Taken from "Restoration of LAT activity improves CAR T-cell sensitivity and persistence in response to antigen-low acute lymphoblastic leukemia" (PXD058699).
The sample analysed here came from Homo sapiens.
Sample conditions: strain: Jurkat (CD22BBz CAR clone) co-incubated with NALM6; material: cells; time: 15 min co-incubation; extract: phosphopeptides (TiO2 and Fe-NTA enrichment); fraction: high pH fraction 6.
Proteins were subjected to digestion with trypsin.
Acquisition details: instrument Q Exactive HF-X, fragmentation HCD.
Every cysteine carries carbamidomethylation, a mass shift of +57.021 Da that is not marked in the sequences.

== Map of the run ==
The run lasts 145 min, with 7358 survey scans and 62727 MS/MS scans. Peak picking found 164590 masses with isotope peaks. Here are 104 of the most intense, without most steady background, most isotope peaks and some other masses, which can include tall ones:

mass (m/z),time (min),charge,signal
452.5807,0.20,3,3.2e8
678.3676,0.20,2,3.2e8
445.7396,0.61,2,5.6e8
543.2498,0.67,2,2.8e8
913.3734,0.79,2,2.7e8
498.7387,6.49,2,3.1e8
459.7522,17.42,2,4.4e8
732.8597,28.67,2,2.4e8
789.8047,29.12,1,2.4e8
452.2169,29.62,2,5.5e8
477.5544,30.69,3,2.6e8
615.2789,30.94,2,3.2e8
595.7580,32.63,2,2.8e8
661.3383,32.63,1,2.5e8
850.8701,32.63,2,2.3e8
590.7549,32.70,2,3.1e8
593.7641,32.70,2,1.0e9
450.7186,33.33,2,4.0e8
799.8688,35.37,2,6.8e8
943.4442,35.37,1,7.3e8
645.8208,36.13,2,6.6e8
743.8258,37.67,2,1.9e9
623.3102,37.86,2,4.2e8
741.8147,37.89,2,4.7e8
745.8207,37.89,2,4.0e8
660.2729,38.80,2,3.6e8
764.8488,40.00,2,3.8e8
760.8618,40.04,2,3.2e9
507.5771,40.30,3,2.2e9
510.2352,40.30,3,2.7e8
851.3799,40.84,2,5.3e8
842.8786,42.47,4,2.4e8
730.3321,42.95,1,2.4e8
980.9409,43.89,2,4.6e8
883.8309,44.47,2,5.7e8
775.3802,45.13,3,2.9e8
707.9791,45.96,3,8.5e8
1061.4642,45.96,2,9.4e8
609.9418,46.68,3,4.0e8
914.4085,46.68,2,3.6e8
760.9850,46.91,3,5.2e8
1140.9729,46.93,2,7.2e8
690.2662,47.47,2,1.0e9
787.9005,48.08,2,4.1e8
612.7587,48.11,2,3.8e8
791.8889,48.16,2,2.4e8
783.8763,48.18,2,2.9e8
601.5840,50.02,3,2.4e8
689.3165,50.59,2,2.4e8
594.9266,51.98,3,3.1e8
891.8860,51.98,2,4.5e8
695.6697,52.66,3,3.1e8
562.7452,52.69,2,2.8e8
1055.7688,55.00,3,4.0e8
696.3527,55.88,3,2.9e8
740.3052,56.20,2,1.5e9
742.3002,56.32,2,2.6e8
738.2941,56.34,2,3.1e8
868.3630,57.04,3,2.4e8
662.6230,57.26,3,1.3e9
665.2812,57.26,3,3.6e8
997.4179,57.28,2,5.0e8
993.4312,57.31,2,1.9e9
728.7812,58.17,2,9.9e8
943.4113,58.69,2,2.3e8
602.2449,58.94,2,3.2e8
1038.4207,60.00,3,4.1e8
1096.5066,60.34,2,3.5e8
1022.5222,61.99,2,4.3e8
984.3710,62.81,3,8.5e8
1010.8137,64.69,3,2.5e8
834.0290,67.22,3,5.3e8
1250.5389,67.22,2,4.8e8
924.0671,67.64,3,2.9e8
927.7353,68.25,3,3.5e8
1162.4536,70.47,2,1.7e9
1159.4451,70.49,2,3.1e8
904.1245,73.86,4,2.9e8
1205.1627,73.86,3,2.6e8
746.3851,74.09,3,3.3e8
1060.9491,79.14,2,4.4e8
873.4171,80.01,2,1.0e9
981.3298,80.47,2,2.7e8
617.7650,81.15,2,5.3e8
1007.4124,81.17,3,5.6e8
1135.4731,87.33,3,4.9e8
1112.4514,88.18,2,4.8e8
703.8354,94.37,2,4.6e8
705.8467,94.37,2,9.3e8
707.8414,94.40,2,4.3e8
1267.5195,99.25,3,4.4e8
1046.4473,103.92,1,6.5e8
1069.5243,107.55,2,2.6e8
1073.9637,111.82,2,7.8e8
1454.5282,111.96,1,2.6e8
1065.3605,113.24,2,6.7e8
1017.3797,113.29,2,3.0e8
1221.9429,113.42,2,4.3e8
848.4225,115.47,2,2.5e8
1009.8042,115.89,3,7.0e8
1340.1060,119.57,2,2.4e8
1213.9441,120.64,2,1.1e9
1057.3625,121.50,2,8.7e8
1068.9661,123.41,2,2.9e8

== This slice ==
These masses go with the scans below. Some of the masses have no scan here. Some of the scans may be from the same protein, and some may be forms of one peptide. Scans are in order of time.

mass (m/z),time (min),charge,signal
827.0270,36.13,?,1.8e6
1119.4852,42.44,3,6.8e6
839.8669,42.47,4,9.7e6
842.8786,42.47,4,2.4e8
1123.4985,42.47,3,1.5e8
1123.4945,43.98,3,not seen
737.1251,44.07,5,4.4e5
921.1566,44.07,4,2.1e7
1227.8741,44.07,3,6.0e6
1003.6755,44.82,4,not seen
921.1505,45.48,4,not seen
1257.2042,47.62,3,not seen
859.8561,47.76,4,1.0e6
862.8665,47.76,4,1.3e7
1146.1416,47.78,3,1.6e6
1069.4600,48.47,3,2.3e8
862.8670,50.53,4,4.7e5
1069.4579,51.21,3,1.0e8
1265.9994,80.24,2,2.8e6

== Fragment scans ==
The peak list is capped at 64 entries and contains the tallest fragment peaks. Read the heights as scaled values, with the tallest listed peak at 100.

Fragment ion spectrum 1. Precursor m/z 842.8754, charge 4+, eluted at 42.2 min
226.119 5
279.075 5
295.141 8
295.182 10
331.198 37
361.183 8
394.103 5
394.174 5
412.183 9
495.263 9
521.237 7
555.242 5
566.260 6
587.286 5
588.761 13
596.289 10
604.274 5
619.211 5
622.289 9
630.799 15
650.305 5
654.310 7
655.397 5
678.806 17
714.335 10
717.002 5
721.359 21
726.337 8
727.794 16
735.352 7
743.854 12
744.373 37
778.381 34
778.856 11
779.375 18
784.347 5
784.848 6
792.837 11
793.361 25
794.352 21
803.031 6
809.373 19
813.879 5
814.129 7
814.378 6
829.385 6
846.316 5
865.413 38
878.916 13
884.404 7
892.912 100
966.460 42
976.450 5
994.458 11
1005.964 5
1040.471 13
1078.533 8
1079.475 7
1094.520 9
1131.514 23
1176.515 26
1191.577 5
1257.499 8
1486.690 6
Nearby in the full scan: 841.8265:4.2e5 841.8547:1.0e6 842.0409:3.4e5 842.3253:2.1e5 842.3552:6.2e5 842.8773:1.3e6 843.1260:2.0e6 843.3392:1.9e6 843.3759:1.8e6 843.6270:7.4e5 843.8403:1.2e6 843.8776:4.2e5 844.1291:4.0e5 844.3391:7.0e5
Candidate: R(+6)SSEEVDGQHPAQEEVPES(ph)PQTSGPEAENR(+6)
Est. probability: 99%
Source protein: CapZ-interacting protein (RCSD1, Q6JBY9)
Peak identities:
226.119 5 internal-PQ
279.075 5 ?
295.141 8 ?
295.182 10 y2
331.198 37 ?
361.183 8 y6++
394.103 5 internal-PES(ph)
394.174 5 ?
412.183 9 ?
495.263 9 y4
521.237 7 ?
555.242 5 internal-PAQEE
566.260 6 b10++
587.286 5 y11-H2O++
588.761 13 ?
596.289 10 y11++
604.274 5 ?
619.211 5 internal-PES(ph)PQ
622.289 9 ?
630.799 15 y12-H3PO4++
650.305 5 b12++
654.310 7 internal-PAQEEV
655.397 5 ?
678.806 17 ?
714.335 10 b13++
717.002 5 ?
721.359 21 y6
726.337 8 ?
727.794 16 ?
735.352 7 ?
743.854 12 y14-H3PO4++
744.373 37 ?
778.381 34 y7
778.856 11 b14++
779.375 18 ?
784.347 5 ?
784.848 6 ?
792.837 11 y14++
793.361 25 ?
794.352 21 ?
803.031 6 ?
809.373 19 b7
813.879 5 ?
814.129 7 ?
814.378 6 ?
829.385 6 ?
846.316 5 ?
865.413 38 y8
878.916 13 ?
884.404 7 b16-NH3++
892.912 100 b16++
966.460 42 y9
976.450 5 b9-H2O
994.458 11 b9
1005.964 5 b18++
1040.471 13 b19-H3PO4++
1078.533 8 ?
1079.475 7 ?
1094.520 9 y10
1131.514 23 b10
1176.515 26 ?
1191.577 5 y11
1257.499 8 ?
1486.690 6 y14-H3PO4

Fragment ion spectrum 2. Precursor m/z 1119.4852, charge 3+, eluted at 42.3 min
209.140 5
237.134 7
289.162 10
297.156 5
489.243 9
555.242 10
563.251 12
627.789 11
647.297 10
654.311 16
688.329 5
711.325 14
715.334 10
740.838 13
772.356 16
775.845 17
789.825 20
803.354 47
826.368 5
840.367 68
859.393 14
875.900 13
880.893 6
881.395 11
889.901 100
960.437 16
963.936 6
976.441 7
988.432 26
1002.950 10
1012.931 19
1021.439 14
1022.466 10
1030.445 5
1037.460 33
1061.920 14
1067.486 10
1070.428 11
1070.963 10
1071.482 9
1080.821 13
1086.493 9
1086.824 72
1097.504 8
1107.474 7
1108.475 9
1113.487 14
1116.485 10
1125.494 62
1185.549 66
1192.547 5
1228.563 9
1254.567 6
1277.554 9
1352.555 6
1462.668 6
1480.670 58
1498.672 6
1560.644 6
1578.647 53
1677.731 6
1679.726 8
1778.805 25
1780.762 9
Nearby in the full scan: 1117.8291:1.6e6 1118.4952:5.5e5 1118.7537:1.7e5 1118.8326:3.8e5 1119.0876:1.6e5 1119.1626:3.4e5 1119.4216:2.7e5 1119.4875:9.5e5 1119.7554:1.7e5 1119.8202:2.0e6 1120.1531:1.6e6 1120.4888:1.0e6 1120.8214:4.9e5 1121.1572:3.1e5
Candidate: RSSEEVDGQHPAQEEVPES(ph)PQTSGPEAENR
Est. probability: 99%
Source protein: CapZ-interacting protein (RCSD1, Q6JBY9)
Peak identities:
209.140 5 ?
237.134 7 ?
289.162 10 y2
297.156 5 internal-PAQ
489.243 9 y4
555.242 10 internal-PAQEE
563.251 12 b10++
627.789 11 y12-H3PO4++
647.297 10 b12++
654.311 16 internal-PAQEEV
688.329 5 b6
711.325 14 b13++
715.334 10 y6
740.838 13 y14-H3PO4++
772.356 16 y7
775.845 17 b14++
789.825 20 y14++
803.354 47 b7
826.368 5 ?
840.367 68 b15++
859.393 14 y8
875.900 13 ?
880.893 6 b16-H2O++
881.395 11 b16-NH3++
889.901 100 b16++
960.437 16 y9
963.936 6 ?
976.441 7 ?
988.432 26 b9
1002.950 10 b18++
1012.931 19 ?
1021.439 14 ?
1022.466 10 ?
1030.445 5 ?
1037.460 33 b19-H3PO4++
1061.920 14 ?
1067.486 10 y20-H3PO4++
1070.428 11 ?
1070.963 10 ?
1071.482 9 y10-NH3
1080.821 13 ?
1086.493 9 ?
1086.824 72 p-H3PO4+++
1097.504 8 a10
1107.474 7 b10-H2O
1108.475 9 b10-NH3
1113.487 14 p-H2O+++
1116.485 10 y20++
1125.494 62 b10
1185.549 66 y11
1192.547 5 ?
1228.563 9 y23-H3PO4++
1254.567 6 y12-H3PO4
1277.554 9 y23++
1352.555 6 y12
1462.668 6 ?
1480.670 58 y14-H3PO4
1498.672 6 ?
1560.644 6 y14-H2O
1578.647 53 y14
1677.731 6 y15
1679.726 8 b15
1778.805 25 b16
1780.762 9 ?

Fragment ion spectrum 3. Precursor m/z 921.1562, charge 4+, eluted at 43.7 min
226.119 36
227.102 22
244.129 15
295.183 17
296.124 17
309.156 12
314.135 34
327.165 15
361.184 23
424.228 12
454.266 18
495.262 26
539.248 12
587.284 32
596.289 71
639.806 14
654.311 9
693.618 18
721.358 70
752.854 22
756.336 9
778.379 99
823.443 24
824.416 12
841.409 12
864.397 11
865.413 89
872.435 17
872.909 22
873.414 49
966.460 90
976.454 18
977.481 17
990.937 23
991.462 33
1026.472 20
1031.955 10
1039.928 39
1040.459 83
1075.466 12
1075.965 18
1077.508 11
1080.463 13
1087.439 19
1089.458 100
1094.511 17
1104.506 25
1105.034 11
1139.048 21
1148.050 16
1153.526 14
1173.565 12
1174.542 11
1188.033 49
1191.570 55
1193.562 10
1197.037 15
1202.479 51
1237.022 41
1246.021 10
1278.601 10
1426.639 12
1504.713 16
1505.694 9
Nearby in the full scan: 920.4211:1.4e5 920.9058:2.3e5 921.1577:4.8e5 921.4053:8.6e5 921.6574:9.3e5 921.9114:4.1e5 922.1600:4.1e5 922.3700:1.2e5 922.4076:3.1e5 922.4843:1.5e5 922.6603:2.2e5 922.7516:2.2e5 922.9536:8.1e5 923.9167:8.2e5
Against scan 1, the neutral mass is about 313.12 Da heavier. Shared peaks include that scan's y6, y6++, y7, y8, y9, y10, y11 and y11++.
Candidate: AR(+6)R(+6)S(ph)S(ph)EEVDGQHPAQEEVPESPQTSGPEAENR(+6)
Est. probability: 99%
Source protein: CapZ-interacting protein (RCSD1, Q6JBY9)
Peak identities:
226.119 36 internal-PQ
227.102 22 internal-PE
244.129 15 ?
295.183 17 y2
296.124 17 internal-PES-H2O
309.156 12 internal-PQT-H2O
314.135 34 internal-PES
327.165 15 internal-PQT
361.184 23 y6++
424.228 12 y3
454.266 18 ?
495.262 26 y4
539.248 12 y10-NH3++
587.284 32 y11-H2O++
596.289 71 y11++
639.806 14 y12++
654.311 9 internal-PAQEEV
693.618 18 b17+++
721.358 70 y6
752.854 22 y14++
756.336 9 ?
778.379 99 y7
823.443 24 ?
824.416 12 ?
841.409 12 ?
864.397 11 ?
865.413 89 y8
872.435 17 ?
872.909 22 ?
873.414 49 ?
966.460 90 y9
976.454 18 ?
977.481 17 ?
990.937 23 b17-H3PO4++
991.462 33 ?
1026.472 20 ?
1031.955 10 ?
1039.928 39 b17++
1040.459 83 ?
1075.466 12 ?
1075.965 18 ?
1077.508 11 ?
1080.463 13 b18-H2O++
1087.439 19 b8
1089.458 100 b18++
1094.511 17 y10
1104.506 25 ?
1105.034 11 ?
1139.048 21 ?
1148.050 16 ?
1153.526 14 b20-H3PO4++
1173.565 12 y11-H2O
1174.542 11 y11-NH3
1188.033 49 ?
1191.570 55 y11
1193.562 10 ?
1197.037 15 b21-H3PO4++
1202.479 51 b9
1237.022 41 b21-H2O++
1246.021 10 b21++
1278.601 10 y12
1426.639 12 b12-H3PO4
1504.713 16 y14
1505.694 9 ?

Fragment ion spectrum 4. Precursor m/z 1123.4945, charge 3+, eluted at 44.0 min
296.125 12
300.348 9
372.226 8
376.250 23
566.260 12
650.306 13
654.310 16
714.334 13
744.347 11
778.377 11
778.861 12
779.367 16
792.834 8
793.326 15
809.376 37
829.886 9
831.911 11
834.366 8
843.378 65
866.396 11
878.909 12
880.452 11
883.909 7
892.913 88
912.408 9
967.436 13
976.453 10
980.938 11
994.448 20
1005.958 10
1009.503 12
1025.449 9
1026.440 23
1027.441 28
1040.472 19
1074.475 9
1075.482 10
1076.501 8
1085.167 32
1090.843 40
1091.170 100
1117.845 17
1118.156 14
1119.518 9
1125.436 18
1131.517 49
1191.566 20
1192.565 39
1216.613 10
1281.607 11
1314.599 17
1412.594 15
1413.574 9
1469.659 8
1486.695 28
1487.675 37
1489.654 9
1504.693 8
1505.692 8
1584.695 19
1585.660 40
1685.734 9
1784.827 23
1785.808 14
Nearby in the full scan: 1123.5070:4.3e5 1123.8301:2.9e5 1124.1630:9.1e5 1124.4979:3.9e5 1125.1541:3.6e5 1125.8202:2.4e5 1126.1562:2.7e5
The same neutral mass as scan 1, in a different charge state, but 2 min later. The peaks in common include scan 1's b12++, b13++, b14++, b16++, b18++, y7, y11 and y14++.
Candidate: R(+6)SSEEVDGQHPAQEEVPES(ph)PQTSGPEAENR(+6)
Est. probability: 90%
Source protein: CapZ-interacting protein (RCSD1, Q6JBY9)
Peak identities:
296.125 12 ?
300.348 9 ?
372.226 8 ?
376.250 23 ?
566.260 12 b10++
650.306 13 b12++
654.310 16 internal-PAQEEV
714.334 13 b13++
744.347 11 ?
778.377 11 y7
778.861 12 b14++
779.367 16 b14++ isotope
792.834 8 y14++
793.326 15 ?
809.376 37 b7
829.886 9 ?
831.911 11 ?
834.366 8 b15-H2O++
843.378 65 b15++
866.396 11 b8
878.909 12 ?
880.452 11 ?
883.909 7 b16-H2O++
892.913 88 b16++
912.408 9 ?
967.436 13 ?
976.453 10 b9-H2O
980.938 11 ?
994.448 20 b9
1005.958 10 b18++
1009.503 12 ?
1025.449 9 ?
1026.440 23 y18-H2O++
1027.441 28 ?
1040.472 19 b19-H3PO4++
1074.475 9 ?
1075.482 10 ?
1076.501 8 y10-H2O
1085.167 32 ?
1090.843 40 p-H3PO4+++
1091.170 100 p-H3PO4+++ isotope
1117.845 17 ?
1118.156 14 ?
1119.518 9 ?
1125.436 18 ?
1131.517 49 b10
1191.566 20 y11
1192.565 39 ?
1216.613 10 ?
1281.607 11 b12-H2O
1314.599 17 ?
1412.594 15 ?
1413.574 9 ?
1469.659 8 ?
1486.695 28 y14-H3PO4
1487.675 37 ?
1489.654 9 ?
1504.693 8 ?
1505.692 8 ?
1584.695 19 ?
1585.660 40 b29-H2O++
1685.734 9 b15
1784.827 23 b16
1785.808 14 ?

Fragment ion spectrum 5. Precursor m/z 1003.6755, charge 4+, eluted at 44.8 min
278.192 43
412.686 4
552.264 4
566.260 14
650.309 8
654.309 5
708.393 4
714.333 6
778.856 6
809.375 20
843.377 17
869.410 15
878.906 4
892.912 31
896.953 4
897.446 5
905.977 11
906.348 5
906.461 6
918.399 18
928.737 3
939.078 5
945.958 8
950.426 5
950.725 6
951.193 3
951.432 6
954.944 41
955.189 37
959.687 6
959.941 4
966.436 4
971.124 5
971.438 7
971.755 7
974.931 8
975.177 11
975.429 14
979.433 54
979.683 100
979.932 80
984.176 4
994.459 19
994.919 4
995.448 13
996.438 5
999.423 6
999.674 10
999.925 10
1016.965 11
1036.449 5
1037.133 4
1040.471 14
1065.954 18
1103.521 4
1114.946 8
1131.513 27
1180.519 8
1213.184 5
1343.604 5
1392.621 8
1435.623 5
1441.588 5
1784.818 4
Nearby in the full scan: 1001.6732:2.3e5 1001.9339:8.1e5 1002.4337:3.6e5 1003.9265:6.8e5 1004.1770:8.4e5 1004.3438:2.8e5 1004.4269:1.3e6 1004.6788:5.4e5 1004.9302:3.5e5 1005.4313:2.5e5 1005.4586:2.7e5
Against scan 1, this peptide measures about 643.20 Da heavier. The peaks in common include scan 1's b7, b9, b10, b10++, b12++, b13++, b14++ and b16++.
Candidate: R(+6)SSEEVDGQHPAQEEVPES(ph)PQTSGPEAENR(+6)CGS(ph)PR(+6)
Est. probability: 85%
Source protein: CapZ-interacting protein (RCSD1, Q6JBY9)
Peak identities:
278.192 43 y2
412.686 4 y6++
552.264 4 ?
566.260 14 b10++
650.309 8 b12++
654.309 5 internal-PAQEEV
708.393 4 ?
714.333 6 b13++
778.856 6 b14++
809.375 20 b7
843.377 17 b15++
869.410 15 ?
878.906 4 ?
892.912 31 b16++
896.953 4 ?
897.446 5 ?
905.977 11 ?
906.348 5 ?
906.461 6 ?
918.399 18 ?
928.737 3 ?
939.078 5 ?
945.958 8 ?
950.426 5 ?
950.725 6 ?
951.193 3 ?
951.432 6 ?
954.944 41 ?
955.189 37 ?
959.687 6 ?
959.941 4 ?
966.436 4 ?
971.124 5 ?
971.438 7 ?
971.755 7 ?
974.931 8 ?
975.177 11 ?
975.429 14 ?
979.433 54 ?
979.683 100 ?
979.932 80 ?
984.176 4 ?
994.459 19 b9
994.919 4 ?
995.448 13 ?
996.438 5 ?
999.423 6 p-NH3++++
999.674 10 p-NH3++++ isotope
999.925 10 p-NH3++++ 2nd isotope
1016.965 11 ?
1036.449 5 ?
1037.133 4 ?
1040.471 14 b19-H3PO4++
1065.954 18 ?
1103.521 4 a10
1114.946 8 ?
1131.513 27 b10
1180.519 8 ?
1213.184 5 ?
1343.604 5 ?
1392.621 8 ?
1435.623 5 ?
1441.588 5 ?
1784.818 4 b16

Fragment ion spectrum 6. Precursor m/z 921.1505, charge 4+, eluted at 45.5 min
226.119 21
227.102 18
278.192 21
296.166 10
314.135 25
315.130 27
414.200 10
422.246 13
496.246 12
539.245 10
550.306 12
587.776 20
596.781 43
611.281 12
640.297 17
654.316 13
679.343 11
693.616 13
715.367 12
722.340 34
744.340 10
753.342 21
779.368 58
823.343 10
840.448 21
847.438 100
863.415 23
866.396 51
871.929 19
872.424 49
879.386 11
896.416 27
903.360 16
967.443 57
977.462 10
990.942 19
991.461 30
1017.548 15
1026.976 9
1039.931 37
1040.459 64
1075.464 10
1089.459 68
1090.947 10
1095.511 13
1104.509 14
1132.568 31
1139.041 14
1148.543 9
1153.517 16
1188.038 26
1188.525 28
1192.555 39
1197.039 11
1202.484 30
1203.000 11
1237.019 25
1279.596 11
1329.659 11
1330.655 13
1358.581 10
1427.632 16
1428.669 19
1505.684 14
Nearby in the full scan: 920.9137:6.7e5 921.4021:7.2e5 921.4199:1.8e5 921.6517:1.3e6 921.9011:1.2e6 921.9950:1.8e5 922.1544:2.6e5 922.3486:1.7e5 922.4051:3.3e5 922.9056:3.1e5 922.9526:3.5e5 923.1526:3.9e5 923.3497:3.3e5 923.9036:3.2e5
Candidate: unidentified

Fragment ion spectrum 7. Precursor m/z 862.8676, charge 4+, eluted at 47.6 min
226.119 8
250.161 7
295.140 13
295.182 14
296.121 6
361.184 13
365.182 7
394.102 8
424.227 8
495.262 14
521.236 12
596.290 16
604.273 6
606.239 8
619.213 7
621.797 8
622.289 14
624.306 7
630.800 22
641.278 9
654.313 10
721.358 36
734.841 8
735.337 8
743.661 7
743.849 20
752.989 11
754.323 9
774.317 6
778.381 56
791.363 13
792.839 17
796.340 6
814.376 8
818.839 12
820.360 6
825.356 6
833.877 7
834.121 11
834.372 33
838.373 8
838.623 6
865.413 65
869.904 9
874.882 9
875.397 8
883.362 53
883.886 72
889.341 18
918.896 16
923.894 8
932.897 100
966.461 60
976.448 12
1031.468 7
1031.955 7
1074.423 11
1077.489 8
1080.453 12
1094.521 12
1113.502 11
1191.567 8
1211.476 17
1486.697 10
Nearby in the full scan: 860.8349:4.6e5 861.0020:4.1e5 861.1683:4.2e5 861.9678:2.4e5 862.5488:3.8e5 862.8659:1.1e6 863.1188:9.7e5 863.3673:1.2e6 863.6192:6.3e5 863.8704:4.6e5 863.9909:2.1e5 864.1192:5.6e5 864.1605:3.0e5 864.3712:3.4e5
Compared with scan 1, the neutral mass is about 79.97 Da heavier. Recurring here: that scan's y6++, y7, y8, y9, y10, y11, y11++ and y14++. Moved by the same mass, divided by the ion's charge: that scan's b7 to 889.341, b9 to 1074.423, b10 to 1211.476, b10++ to 606.239, b13++ to 754.323.
Candidate: R(+6)SS(ph)EEVDGQHPAQEEVPES(ph)PQTSGPEAENR(+6)
Est. probability: 85%
Not ruled out: R(+6)S(ph)SEEVDGQHPAQEEVPES(ph)PQTSGPEAENR(+6) (10%)
Localization is not certain.
Source protein: CapZ-interacting protein (RCSD1, Q6JBY9)
Peak identities under the best match:
226.119 8 internal-PQ
250.161 7 b2
295.140 13 ?
295.182 14 y2
296.121 6 ?
361.184 13 y6++
365.182 7 ?
394.102 8 internal-PES(ph)
424.227 8 y3
495.262 14 y4
521.236 12 ?
596.290 16 y11++
604.273 6 ?
606.239 8 b10++
619.213 7 internal-PES(ph)PQ
621.797 8 ?
622.289 14 ?
624.306 7 y5
630.800 22 y12-H3PO4++
641.278 9 ?
654.313 10 internal-PAQEEV
721.358 36 y6
734.841 8 ?
735.337 8 ?
743.661 7 ?
743.849 20 y14-H3PO4++
752.989 11 ?
754.323 9 b13++
774.317 6 b6
778.381 56 y7
791.363 13 b7-H3PO4
792.839 17 y14++
796.340 6 ?
814.376 8 ?
818.839 12 b14++
820.360 6 ?
825.356 6 ?
833.877 7 ?
834.121 11 ?
834.372 33 b15-H3PO4++
838.373 8 p-H3PO4++++
838.623 6 p-H3PO4++++ isotope
865.413 65 y8
869.904 9 ?
874.882 9 ?
875.397 8 ?
883.362 53 b15++
883.886 72 ?
889.341 18 b7
918.896 16 ?
923.894 8 b16-H2O++
932.897 100 b16++
966.461 60 y9
976.448 12 b9-H3PO4
1031.468 7 ?
1031.955 7 ?
1074.423 11 b9
1077.489 8 y10-NH3
1080.453 12 b19-H3PO4++
1094.521 12 y10
1113.502 11 b10-H3PO4
1191.567 8 y11
1211.476 17 b10
1486.697 10 y14-H3PO4

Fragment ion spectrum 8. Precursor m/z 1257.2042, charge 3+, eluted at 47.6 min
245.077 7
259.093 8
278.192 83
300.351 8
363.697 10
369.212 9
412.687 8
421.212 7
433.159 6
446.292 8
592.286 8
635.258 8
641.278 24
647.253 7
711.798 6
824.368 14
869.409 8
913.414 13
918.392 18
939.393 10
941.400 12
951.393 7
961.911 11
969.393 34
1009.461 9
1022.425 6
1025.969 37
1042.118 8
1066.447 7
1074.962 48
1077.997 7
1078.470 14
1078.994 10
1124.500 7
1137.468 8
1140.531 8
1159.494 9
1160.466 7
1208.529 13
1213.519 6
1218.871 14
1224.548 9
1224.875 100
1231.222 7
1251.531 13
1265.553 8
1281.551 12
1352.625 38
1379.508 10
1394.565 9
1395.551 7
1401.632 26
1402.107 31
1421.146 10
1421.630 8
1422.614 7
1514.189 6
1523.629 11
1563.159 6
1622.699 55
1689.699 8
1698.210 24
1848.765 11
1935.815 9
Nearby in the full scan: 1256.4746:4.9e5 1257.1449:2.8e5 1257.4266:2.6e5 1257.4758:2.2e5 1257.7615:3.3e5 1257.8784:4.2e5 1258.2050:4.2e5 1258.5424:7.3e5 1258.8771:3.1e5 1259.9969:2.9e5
Candidate: SSEEVDGQHPAQEEVPESPQTSGPEAENR(+6)CGS(ph)PR(+6)
Est. probability: 85%
Source protein: CapZ-interacting protein (RCSD1, Q6JBY9)
Peak identities:
245.077 7 ?
259.093 8 ?
278.192 83 y2
300.351 8 ?
363.697 10 y6-H3PO4++
369.212 9 ?
412.687 8 y6++
421.212 7 ?
433.159 6 b4
446.292 8 ?
592.286 8 ?
635.258 8 ?
641.278 24 ?
647.253 7 b6
711.798 6 ?
824.368 14 y6
869.409 8 ?
913.414 13 ?
918.392 18 ?
939.393 10 ?
941.400 12 a9
951.393 7 b9-H2O
961.911 11 ?
969.393 34 b9
1009.461 9 ?
1022.425 6 ?
1025.969 37 ?
1042.118 8 ?
1066.447 7 b10
1074.962 48 ?
1077.997 7 ?
1078.470 14 ?
1078.994 10 ?
1124.500 7 ?
1137.468 8 ?
1140.531 8 ?
1159.494 9 ?
1160.466 7 ?
1208.529 13 ?
1213.519 6 ?
1218.871 14 ?
1224.548 9 p-H3PO4+++
1224.875 100 ?
1231.222 7 ?
1251.531 13 p-NH3+++
1265.553 8 b12
1281.551 12 ?
1352.625 38 ?
1379.508 10 ?
1394.565 9 ?
1395.551 7 ?
1401.632 26 ?
1402.107 31 ?
1421.146 10 ?
1421.630 8 ?
1422.614 7 ?
1514.189 6 ?
1523.629 11 b14
1563.159 6 ?
1622.699 55 b15
1689.699 8 ?
1698.210 24 ?
1848.765 11 ?
1935.815 9 b18

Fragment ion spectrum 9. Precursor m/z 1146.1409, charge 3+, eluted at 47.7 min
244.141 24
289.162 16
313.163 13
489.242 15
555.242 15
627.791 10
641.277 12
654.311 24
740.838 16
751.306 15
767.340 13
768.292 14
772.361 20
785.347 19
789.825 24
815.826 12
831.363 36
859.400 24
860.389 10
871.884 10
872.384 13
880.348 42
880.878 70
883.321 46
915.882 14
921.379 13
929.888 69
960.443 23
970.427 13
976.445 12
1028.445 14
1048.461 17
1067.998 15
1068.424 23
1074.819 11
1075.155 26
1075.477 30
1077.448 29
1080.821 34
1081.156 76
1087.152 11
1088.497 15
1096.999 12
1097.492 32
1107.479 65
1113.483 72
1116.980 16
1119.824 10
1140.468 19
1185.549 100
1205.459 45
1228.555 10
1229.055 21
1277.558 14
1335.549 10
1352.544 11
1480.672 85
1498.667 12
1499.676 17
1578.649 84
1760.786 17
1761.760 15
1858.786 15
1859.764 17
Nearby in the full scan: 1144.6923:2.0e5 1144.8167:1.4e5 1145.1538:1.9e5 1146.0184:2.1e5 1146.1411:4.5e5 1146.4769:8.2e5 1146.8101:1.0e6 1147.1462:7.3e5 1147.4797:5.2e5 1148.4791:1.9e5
Compared with scan 2, the neutral mass is about 79.97 Da heavier. The peaks in common include scan 2's y7, y8, y9, y11, y12, y14, y14++ and y23++. Shifted by that mass, divided by the ion's charge: scan 2's b6 to 768.292, b7 to 883.321, b10 to 1205.459, b13++ to 751.306, b14++ to 815.826.
Candidate: RSS(ph)EEVDGQHPAQEEVPES(ph)PQTSGPEAENR
Est. probability: 75%
Not ruled out: RS(ph)SEEVDGQHPAQEEVPES(ph)PQTSGPEAENR (20%)
Localization is not certain.
Source protein: CapZ-interacting protein (RCSD1, Q6JBY9)
Peak identities under the best match:
244.141 24 b2
289.162 16 y2
313.163 13 b3-H3PO4
489.242 15 y4
555.242 15 internal-PAQEE
627.791 10 y12-H3PO4++
641.277 12 ?
654.311 24 internal-PAQEEV
740.838 16 y14-H3PO4++
751.306 15 b13++
767.340 13 ?
768.292 14 b6
772.361 20 y7
785.347 19 b7-H3PO4
789.825 24 y14++
815.826 12 b14++
831.363 36 b15-H3PO4++
859.400 24 y8
860.389 10 ?
871.884 10 ?
872.384 13 ?
880.348 42 b15++
880.878 70 ?
883.321 46 b7
915.882 14 ?
921.379 13 b16-NH3++
929.888 69 b16++
960.443 23 y9
970.427 13 b9-H3PO4
976.445 12 ?
1028.445 14 ?
1048.461 17 ?
1067.998 15 ?
1068.424 23 ?
1074.819 11 ?
1075.155 26 ?
1075.477 30 ?
1077.448 29 b19-H3PO4++
1080.821 34 ?
1081.156 76 ?
1087.152 11 ?
1088.497 15 y10
1096.999 12 ?
1097.492 32 ?
1107.479 65 b10-H3PO4
1113.483 72 p-H3PO4+++
1116.980 16 ?
1119.824 10 ?
1140.468 19 p-NH3+++
1185.549 100 y11
1205.459 45 b10
1228.555 10 y23-H3PO4++
1229.055 21 y23-H3PO4++ isotope
1277.558 14 y23++
1335.549 10 ?
1352.544 11 y12
1480.672 85 y14-H3PO4
1498.667 12 ?
1499.676 17 ?
1578.649 84 y14
1760.786 17 b16-H3PO4
1761.760 15 ?
1858.786 15 ?
1859.764 17 ?

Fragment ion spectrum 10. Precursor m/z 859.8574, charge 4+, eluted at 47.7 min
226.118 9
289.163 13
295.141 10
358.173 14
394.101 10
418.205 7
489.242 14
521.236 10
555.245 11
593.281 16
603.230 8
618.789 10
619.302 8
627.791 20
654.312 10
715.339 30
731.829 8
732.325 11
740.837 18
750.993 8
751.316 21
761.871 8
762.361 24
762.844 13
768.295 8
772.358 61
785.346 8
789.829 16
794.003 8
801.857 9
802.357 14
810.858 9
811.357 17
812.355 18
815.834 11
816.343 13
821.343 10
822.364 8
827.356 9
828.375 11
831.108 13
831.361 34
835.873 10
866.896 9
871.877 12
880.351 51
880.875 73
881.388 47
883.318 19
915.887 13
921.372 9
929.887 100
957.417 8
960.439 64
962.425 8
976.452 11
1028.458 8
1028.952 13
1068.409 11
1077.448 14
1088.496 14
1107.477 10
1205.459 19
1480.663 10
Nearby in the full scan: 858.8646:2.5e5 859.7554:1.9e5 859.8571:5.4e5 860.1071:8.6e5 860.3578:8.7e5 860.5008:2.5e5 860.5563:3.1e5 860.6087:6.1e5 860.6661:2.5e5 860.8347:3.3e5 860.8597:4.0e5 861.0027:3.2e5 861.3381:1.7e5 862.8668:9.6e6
Relative to scan 2, the neutral mass is about 79.97 Da heavier. Recurring here: scan 2's y2, y4, y6, y7, y9 and y14++. Shifted by that mass, divided by the ion's charge: that scan's b6 to 768.295, b7 to 883.318, b9 to 1068.409, b10 to 1205.459, b10++ to 603.230.
Candidate: RSS(ph)EEVDGQHPAQEEVPES(ph)PQTSGPEAENR
Est. probability: 50%
Not ruled out: RS(ph)SEEVDGQHPAQEEVPES(ph)PQTSGPEAENR (45%)
Localization is not certain.
Source protein: CapZ-interacting protein (RCSD1, Q6JBY9)
Peak identities under the best match:
226.118 9 internal-PQ
289.163 13 y2
295.141 10 ?
358.173 14 y6++
394.101 10 internal-PES(ph)
418.205 7 y3
489.242 14 y4
521.236 10 ?
555.245 11 internal-PAQEE
593.281 16 y11++
603.230 8 b10++
618.789 10 ?
619.302 8 ?
627.791 20 y12-H3PO4++
654.312 10 internal-PAQEEV
715.339 30 y6
731.829 8 ?
732.325 11 ?
740.837 18 y14-H3PO4++
750.993 8 ?
751.316 21 b13++
761.871 8 ?
762.361 24 ?
762.844 13 ?
768.295 8 b6
772.358 61 y7
785.346 8 b7-H3PO4
789.829 16 y14++
794.003 8 ?
801.857 9 ?
802.357 14 ?
810.858 9 ?
811.357 17 ?
812.355 18 ?
815.834 11 b14++
816.343 13 ?
821.343 10 ?
822.364 8 ?
827.356 9 ?
828.375 11 ?
831.108 13 ?
831.361 34 b15-H3PO4++
835.873 10 ?
866.896 9 ?
871.877 12 ?
880.351 51 b15++
880.875 73 ?
881.388 47 ?
883.318 19 b7
915.887 13 ?
921.372 9 b16-NH3++
929.887 100 b16++
957.417 8 ?
960.439 64 y9
962.425 8 ?
976.452 11 ?
1028.458 8 ?
1028.952 13 ?
1068.409 11 b9
1077.448 14 b19-H3PO4++
1088.496 14 y10
1107.477 10 b10-H3PO4
1205.459 19 b10
1480.663 10 y14-H3PO4

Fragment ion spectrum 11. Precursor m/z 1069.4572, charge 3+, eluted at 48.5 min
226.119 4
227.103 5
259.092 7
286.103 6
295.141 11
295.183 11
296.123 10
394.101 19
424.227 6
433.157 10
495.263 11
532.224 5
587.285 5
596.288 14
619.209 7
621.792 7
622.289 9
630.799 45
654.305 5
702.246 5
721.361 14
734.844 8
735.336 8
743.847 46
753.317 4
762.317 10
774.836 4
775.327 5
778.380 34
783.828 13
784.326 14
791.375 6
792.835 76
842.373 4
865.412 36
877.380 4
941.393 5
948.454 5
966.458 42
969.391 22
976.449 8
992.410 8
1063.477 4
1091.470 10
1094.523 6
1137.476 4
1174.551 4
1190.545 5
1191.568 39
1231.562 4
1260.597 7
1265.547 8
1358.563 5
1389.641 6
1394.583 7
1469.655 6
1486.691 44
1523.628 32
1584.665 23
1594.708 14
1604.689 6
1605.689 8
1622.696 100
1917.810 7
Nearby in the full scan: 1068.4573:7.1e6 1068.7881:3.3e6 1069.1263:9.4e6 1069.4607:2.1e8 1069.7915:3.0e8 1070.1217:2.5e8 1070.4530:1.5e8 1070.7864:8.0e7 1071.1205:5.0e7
Against scan 4, the neutral mass is about 162.11 Da lighter. The peaks in common include that scan's y7, y11 and y14++. Moved by the same mass, divided by the ion's charge: that scan's b10 to 969.391 (b9 here), b15 to 1523.628 (b14 here), b15++ to 762.317 (b14++ here), b16 to 1622.696 (b15 here).
Candidate: SSEEVDGQHPAQEEVPES(ph)PQTSGPEAENR(+6)
Est. probability: 99%
Source protein: CapZ-interacting protein (RCSD1, Q6JBY9)
Peak identities:
226.119 4 internal-PQ
227.103 5 internal-PE
259.092 7 internal-EE
286.103 6 b3-H2O
295.141 11 ?
295.183 11 y2
296.123 10 ?
394.101 19 internal-PES(ph)
424.227 6 y3
433.157 10 b4
495.263 11 y4
532.224 5 b5
587.285 5 y11-H2O++
596.288 14 y11++
619.209 7 internal-PES(ph)PQ
621.792 7 ?
622.289 9 ?
630.799 45 y12-H3PO4++
654.305 5 internal-PAQEEV
702.246 5 ?
721.361 14 y6
734.844 8 ?
735.336 8 ?
743.847 46 y14-H3PO4++
753.317 4 b14-H2O++
762.317 10 b14++
774.836 4 ?
775.327 5 ?
778.380 34 y7
783.828 13 y14-H2O++
784.326 14 y14-NH3++
791.375 6 ?
792.835 76 y14++
842.373 4 y15++
865.412 36 y8
877.380 4 ?
941.393 5 a9
948.454 5 y9-H2O
966.458 42 y9
969.391 22 b9
976.449 8 ?
992.410 8 ?
1063.477 4 ?
1091.470 10 ?
1094.523 6 y10
1137.476 4 b11
1174.551 4 y11-NH3
1190.545 5 ?
1191.568 39 y11
1231.562 4 y23-H3PO4++
1260.597 7 y12-H3PO4
1265.547 8 b12
1358.563 5 y12
1389.641 6 y13-H3PO4
1394.583 7 b13
1469.655 6 ?
1486.691 44 y14-H3PO4
1523.628 32 b14
1584.665 23 y14
1594.708 14 a15
1604.689 6 b15-H2O
1605.689 8 b15-NH3
1622.696 100 b15
1917.810 7 b18-H3PO4

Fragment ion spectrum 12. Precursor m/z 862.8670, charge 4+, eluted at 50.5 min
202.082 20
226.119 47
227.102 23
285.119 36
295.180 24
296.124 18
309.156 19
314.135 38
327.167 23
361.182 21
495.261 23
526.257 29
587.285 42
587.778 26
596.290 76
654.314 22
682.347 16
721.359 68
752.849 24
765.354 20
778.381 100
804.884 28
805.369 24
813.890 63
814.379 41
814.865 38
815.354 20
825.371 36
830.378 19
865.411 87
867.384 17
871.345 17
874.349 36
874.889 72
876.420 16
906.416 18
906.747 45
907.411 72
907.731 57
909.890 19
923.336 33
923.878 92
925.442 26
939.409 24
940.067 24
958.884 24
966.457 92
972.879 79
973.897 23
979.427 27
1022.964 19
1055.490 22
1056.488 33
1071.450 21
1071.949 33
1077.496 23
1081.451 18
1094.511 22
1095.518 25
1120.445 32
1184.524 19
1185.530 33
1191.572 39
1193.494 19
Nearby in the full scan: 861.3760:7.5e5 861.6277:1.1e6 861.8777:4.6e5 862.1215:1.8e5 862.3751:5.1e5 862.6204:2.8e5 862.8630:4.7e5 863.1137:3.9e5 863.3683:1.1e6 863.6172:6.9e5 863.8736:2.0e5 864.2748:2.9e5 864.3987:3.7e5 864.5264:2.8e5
Same precursor as scan 7, but 3 min later. A modification may sit on another residue here, which would move the fragments between the two sites. The peaks in common include scan 7's y6, y6++, y7, y8, y9, y10, y11 and y11++.
Candidate: R(+6)S(ph)S(ph)EEVDGQHPAQEEVPESPQTSGPEAENR(+6)
Est. probability: 90%
Source protein: CapZ-interacting protein (RCSD1, Q6JBY9)
Peak identities:
202.082 20 ?
226.119 47 internal-PQ
227.102 23 internal-PE
285.119 36 ?
295.180 24 y2
296.124 18 internal-PES-H2O
309.156 19 internal-PQT-H2O
314.135 38 internal-PES
327.167 23 internal-PQT
361.182 21 y6++
495.261 23 y4
526.257 29 ?
587.285 42 y11-H2O++
587.778 26 y11-NH3++
596.290 76 y11++
654.314 22 internal-PAQEEV
682.347 16 ?
721.359 68 y6
752.849 24 y14++
765.354 20 ?
778.381 100 y7
804.884 28 ?
805.369 24 ?
813.890 63 ?
814.379 41 ?
814.865 38 ?
815.354 20 ?
825.371 36 ?
830.378 19 ?
865.411 87 y8
867.384 17 ?
871.345 17 ?
874.349 36 b15-H3PO4++
874.889 72 ?
876.420 16 ?
906.416 18 ?
906.747 45 ?
907.411 72 ?
907.731 57 ?
909.890 19 ?
923.336 33 b15++
923.878 92 b16-H3PO4++
925.442 26 ?
939.409 24 ?
940.067 24 ?
958.884 24 ?
966.457 92 y9
972.879 79 b16++
973.897 23 ?
979.427 27 ?
1022.964 19 ?
1055.490 22 ?
1056.488 33 ?
1071.450 21 ?
1071.949 33 ?
1077.496 23 y10-NH3
1081.451 18 ?
1094.511 22 y10
1095.518 25 y10 isotope
1120.445 32 b19-H2O++
1184.524 19 ?
1185.530 33 ?
1191.572 39 y11
1193.494 19 ?

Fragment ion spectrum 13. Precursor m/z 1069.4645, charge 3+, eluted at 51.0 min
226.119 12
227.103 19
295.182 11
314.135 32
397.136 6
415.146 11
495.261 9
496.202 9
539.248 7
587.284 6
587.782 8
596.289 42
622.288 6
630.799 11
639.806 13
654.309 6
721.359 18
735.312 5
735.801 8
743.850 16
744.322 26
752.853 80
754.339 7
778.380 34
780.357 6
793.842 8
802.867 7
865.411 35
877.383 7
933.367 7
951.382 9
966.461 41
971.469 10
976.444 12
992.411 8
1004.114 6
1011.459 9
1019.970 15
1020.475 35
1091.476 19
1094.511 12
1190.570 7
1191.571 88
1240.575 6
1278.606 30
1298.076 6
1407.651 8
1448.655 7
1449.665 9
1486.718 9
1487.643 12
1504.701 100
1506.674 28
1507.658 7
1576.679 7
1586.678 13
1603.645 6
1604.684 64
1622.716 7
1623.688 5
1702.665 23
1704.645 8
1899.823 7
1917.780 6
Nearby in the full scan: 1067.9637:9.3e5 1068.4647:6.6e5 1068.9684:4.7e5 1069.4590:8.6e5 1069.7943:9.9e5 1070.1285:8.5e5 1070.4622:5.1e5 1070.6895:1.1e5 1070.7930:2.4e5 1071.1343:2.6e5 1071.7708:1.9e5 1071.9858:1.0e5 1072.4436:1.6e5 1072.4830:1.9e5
The same precursor as scan 11, but 3 min later. A modification may sit on another residue here, which would move the fragments between the two sites. The peaks in common include that scan's y4, y6, y7, y8, y9, y10, y11 and y11++.
Candidate: S(ph)SEEVDGQHPAQEEVPESPQTSGPEAENR(+6)
Est. probability: 65%
Not ruled out: SS(ph)EEVDGQHPAQEEVPESPQTSGPEAENR(+6) (25%)
Localization is not certain.
Source protein: CapZ-interacting protein (RCSD1, Q6JBY9)
Peak identities under the best match:
226.119 12 internal-PQ
227.103 19 internal-PE
295.182 11 y2
314.135 32 internal-PES
397.136 6 ?
415.146 11 b4-H3PO4
495.261 9 y4
496.202 9 ?
539.248 7 y10-NH3++
587.284 6 y11-H2O++
587.782 8 y11-NH3++
596.289 42 y11++
622.288 6 ?
630.799 11 y12-H2O++
639.806 13 y12++
654.309 6 internal-PAQEEV
721.359 18 y6
735.312 5 ?
735.801 8 ?
743.850 16 y14-H2O++
744.322 26 ?
752.853 80 y14++
754.339 7 ?
778.380 34 y7
780.357 6 ?
793.842 8 ?
802.867 7 ?
865.411 35 y8
877.383 7 ?
933.367 7 ?
951.382 9 b9-H3PO4
966.461 41 y9
971.469 10 ?
976.444 12 ?
992.411 8 ?
1004.114 6 ?
1011.459 9 ?
1019.970 15 ?
1020.475 35 ?
1091.476 19 ?
1094.511 12 y10
1190.570 7 ?
1191.571 88 y11
1240.575 6 y23++
1278.606 30 y12
1298.076 6 ?
1407.651 8 y13
1448.655 7 ?
1449.665 9 ?
1486.718 9 ?
1487.643 12 ?
1504.701 100 y14
1506.674 28 ?
1507.658 7 ?
1576.679 7 ?
1586.678 13 ?
1603.645 6 ?
1604.684 64 b15-H3PO4
1622.716 7 ?
1623.688 5 ?
1702.665 23 b15
1704.645 8 ?
1899.823 7 ?
1917.780 6 ?

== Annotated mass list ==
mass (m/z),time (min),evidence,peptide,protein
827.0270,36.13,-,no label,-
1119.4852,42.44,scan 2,RSSEEVDGQHPAQEEVPES(ph)PQTSGPEAENR,RCSD1
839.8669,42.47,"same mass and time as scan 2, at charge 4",RSSEEVDGQHPAQEEVPES(ph)PQTSGPEAENR,RCSD1
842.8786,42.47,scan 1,R(+6)SSEEVDGQHPAQEEVPES(ph)PQTSGPEAENR(+6),RCSD1
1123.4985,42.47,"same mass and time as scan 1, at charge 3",R(+6)SSEEVDGQHPAQEEVPES(ph)PQTSGPEAENR(+6),RCSD1
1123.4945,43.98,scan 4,R(+6)SSEEVDGQHPAQEEVPES(ph)PQTSGPEAENR(+6),RCSD1
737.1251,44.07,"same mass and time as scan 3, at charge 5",AR(+6)R(+6)S(ph)S(ph)EEVDGQHPAQEEVPESPQTSGPEAENR(+6),RCSD1
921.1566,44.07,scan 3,AR(+6)R(+6)S(ph)S(ph)EEVDGQHPAQEEVPESPQTSGPEAENR(+6),RCSD1
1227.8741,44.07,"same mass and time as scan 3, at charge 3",AR(+6)R(+6)S(ph)S(ph)EEVDGQHPAQEEVPESPQTSGPEAENR(+6),RCSD1
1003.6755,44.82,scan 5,R(+6)SSEEVDGQHPAQEEVPES(ph)PQTSGPEAENR(+6)CGS(ph)PR(+6),RCSD1
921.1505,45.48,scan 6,no label,-
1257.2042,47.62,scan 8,SSEEVDGQHPAQEEVPESPQTSGPEAENR(+6)CGS(ph)PR(+6),RCSD1
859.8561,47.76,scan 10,RSS(ph)EEVDGQHPAQEEVPES(ph)PQTSGPEAENR (site uncertain),RCSD1
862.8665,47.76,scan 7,R(+6)SS(ph)EEVDGQHPAQEEVPES(ph)PQTSGPEAENR(+6) (site uncertain),RCSD1
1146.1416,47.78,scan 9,RSS(ph)EEVDGQHPAQEEVPES(ph)PQTSGPEAENR (site uncertain),RCSD1
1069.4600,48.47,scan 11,SSEEVDGQHPAQEEVPES(ph)PQTSGPEAENR(+6),RCSD1
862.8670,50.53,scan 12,R(+6)S(ph)S(ph)EEVDGQHPAQEEVPESPQTSGPEAENR(+6),RCSD1
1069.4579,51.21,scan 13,S(ph)SEEVDGQHPAQEEVPESPQTSGPEAENR(+6) (site uncertain),RCSD1
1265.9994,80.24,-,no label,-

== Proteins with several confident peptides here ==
- Scans 1, 2, 3, 4, 5, 7, 8, 9, 10, 11, 12 and 13: 5 peptides of CapZ-interacting protein (RCSD1, Q6JBY9). These scans cover residues 264-300 of its 416 residues.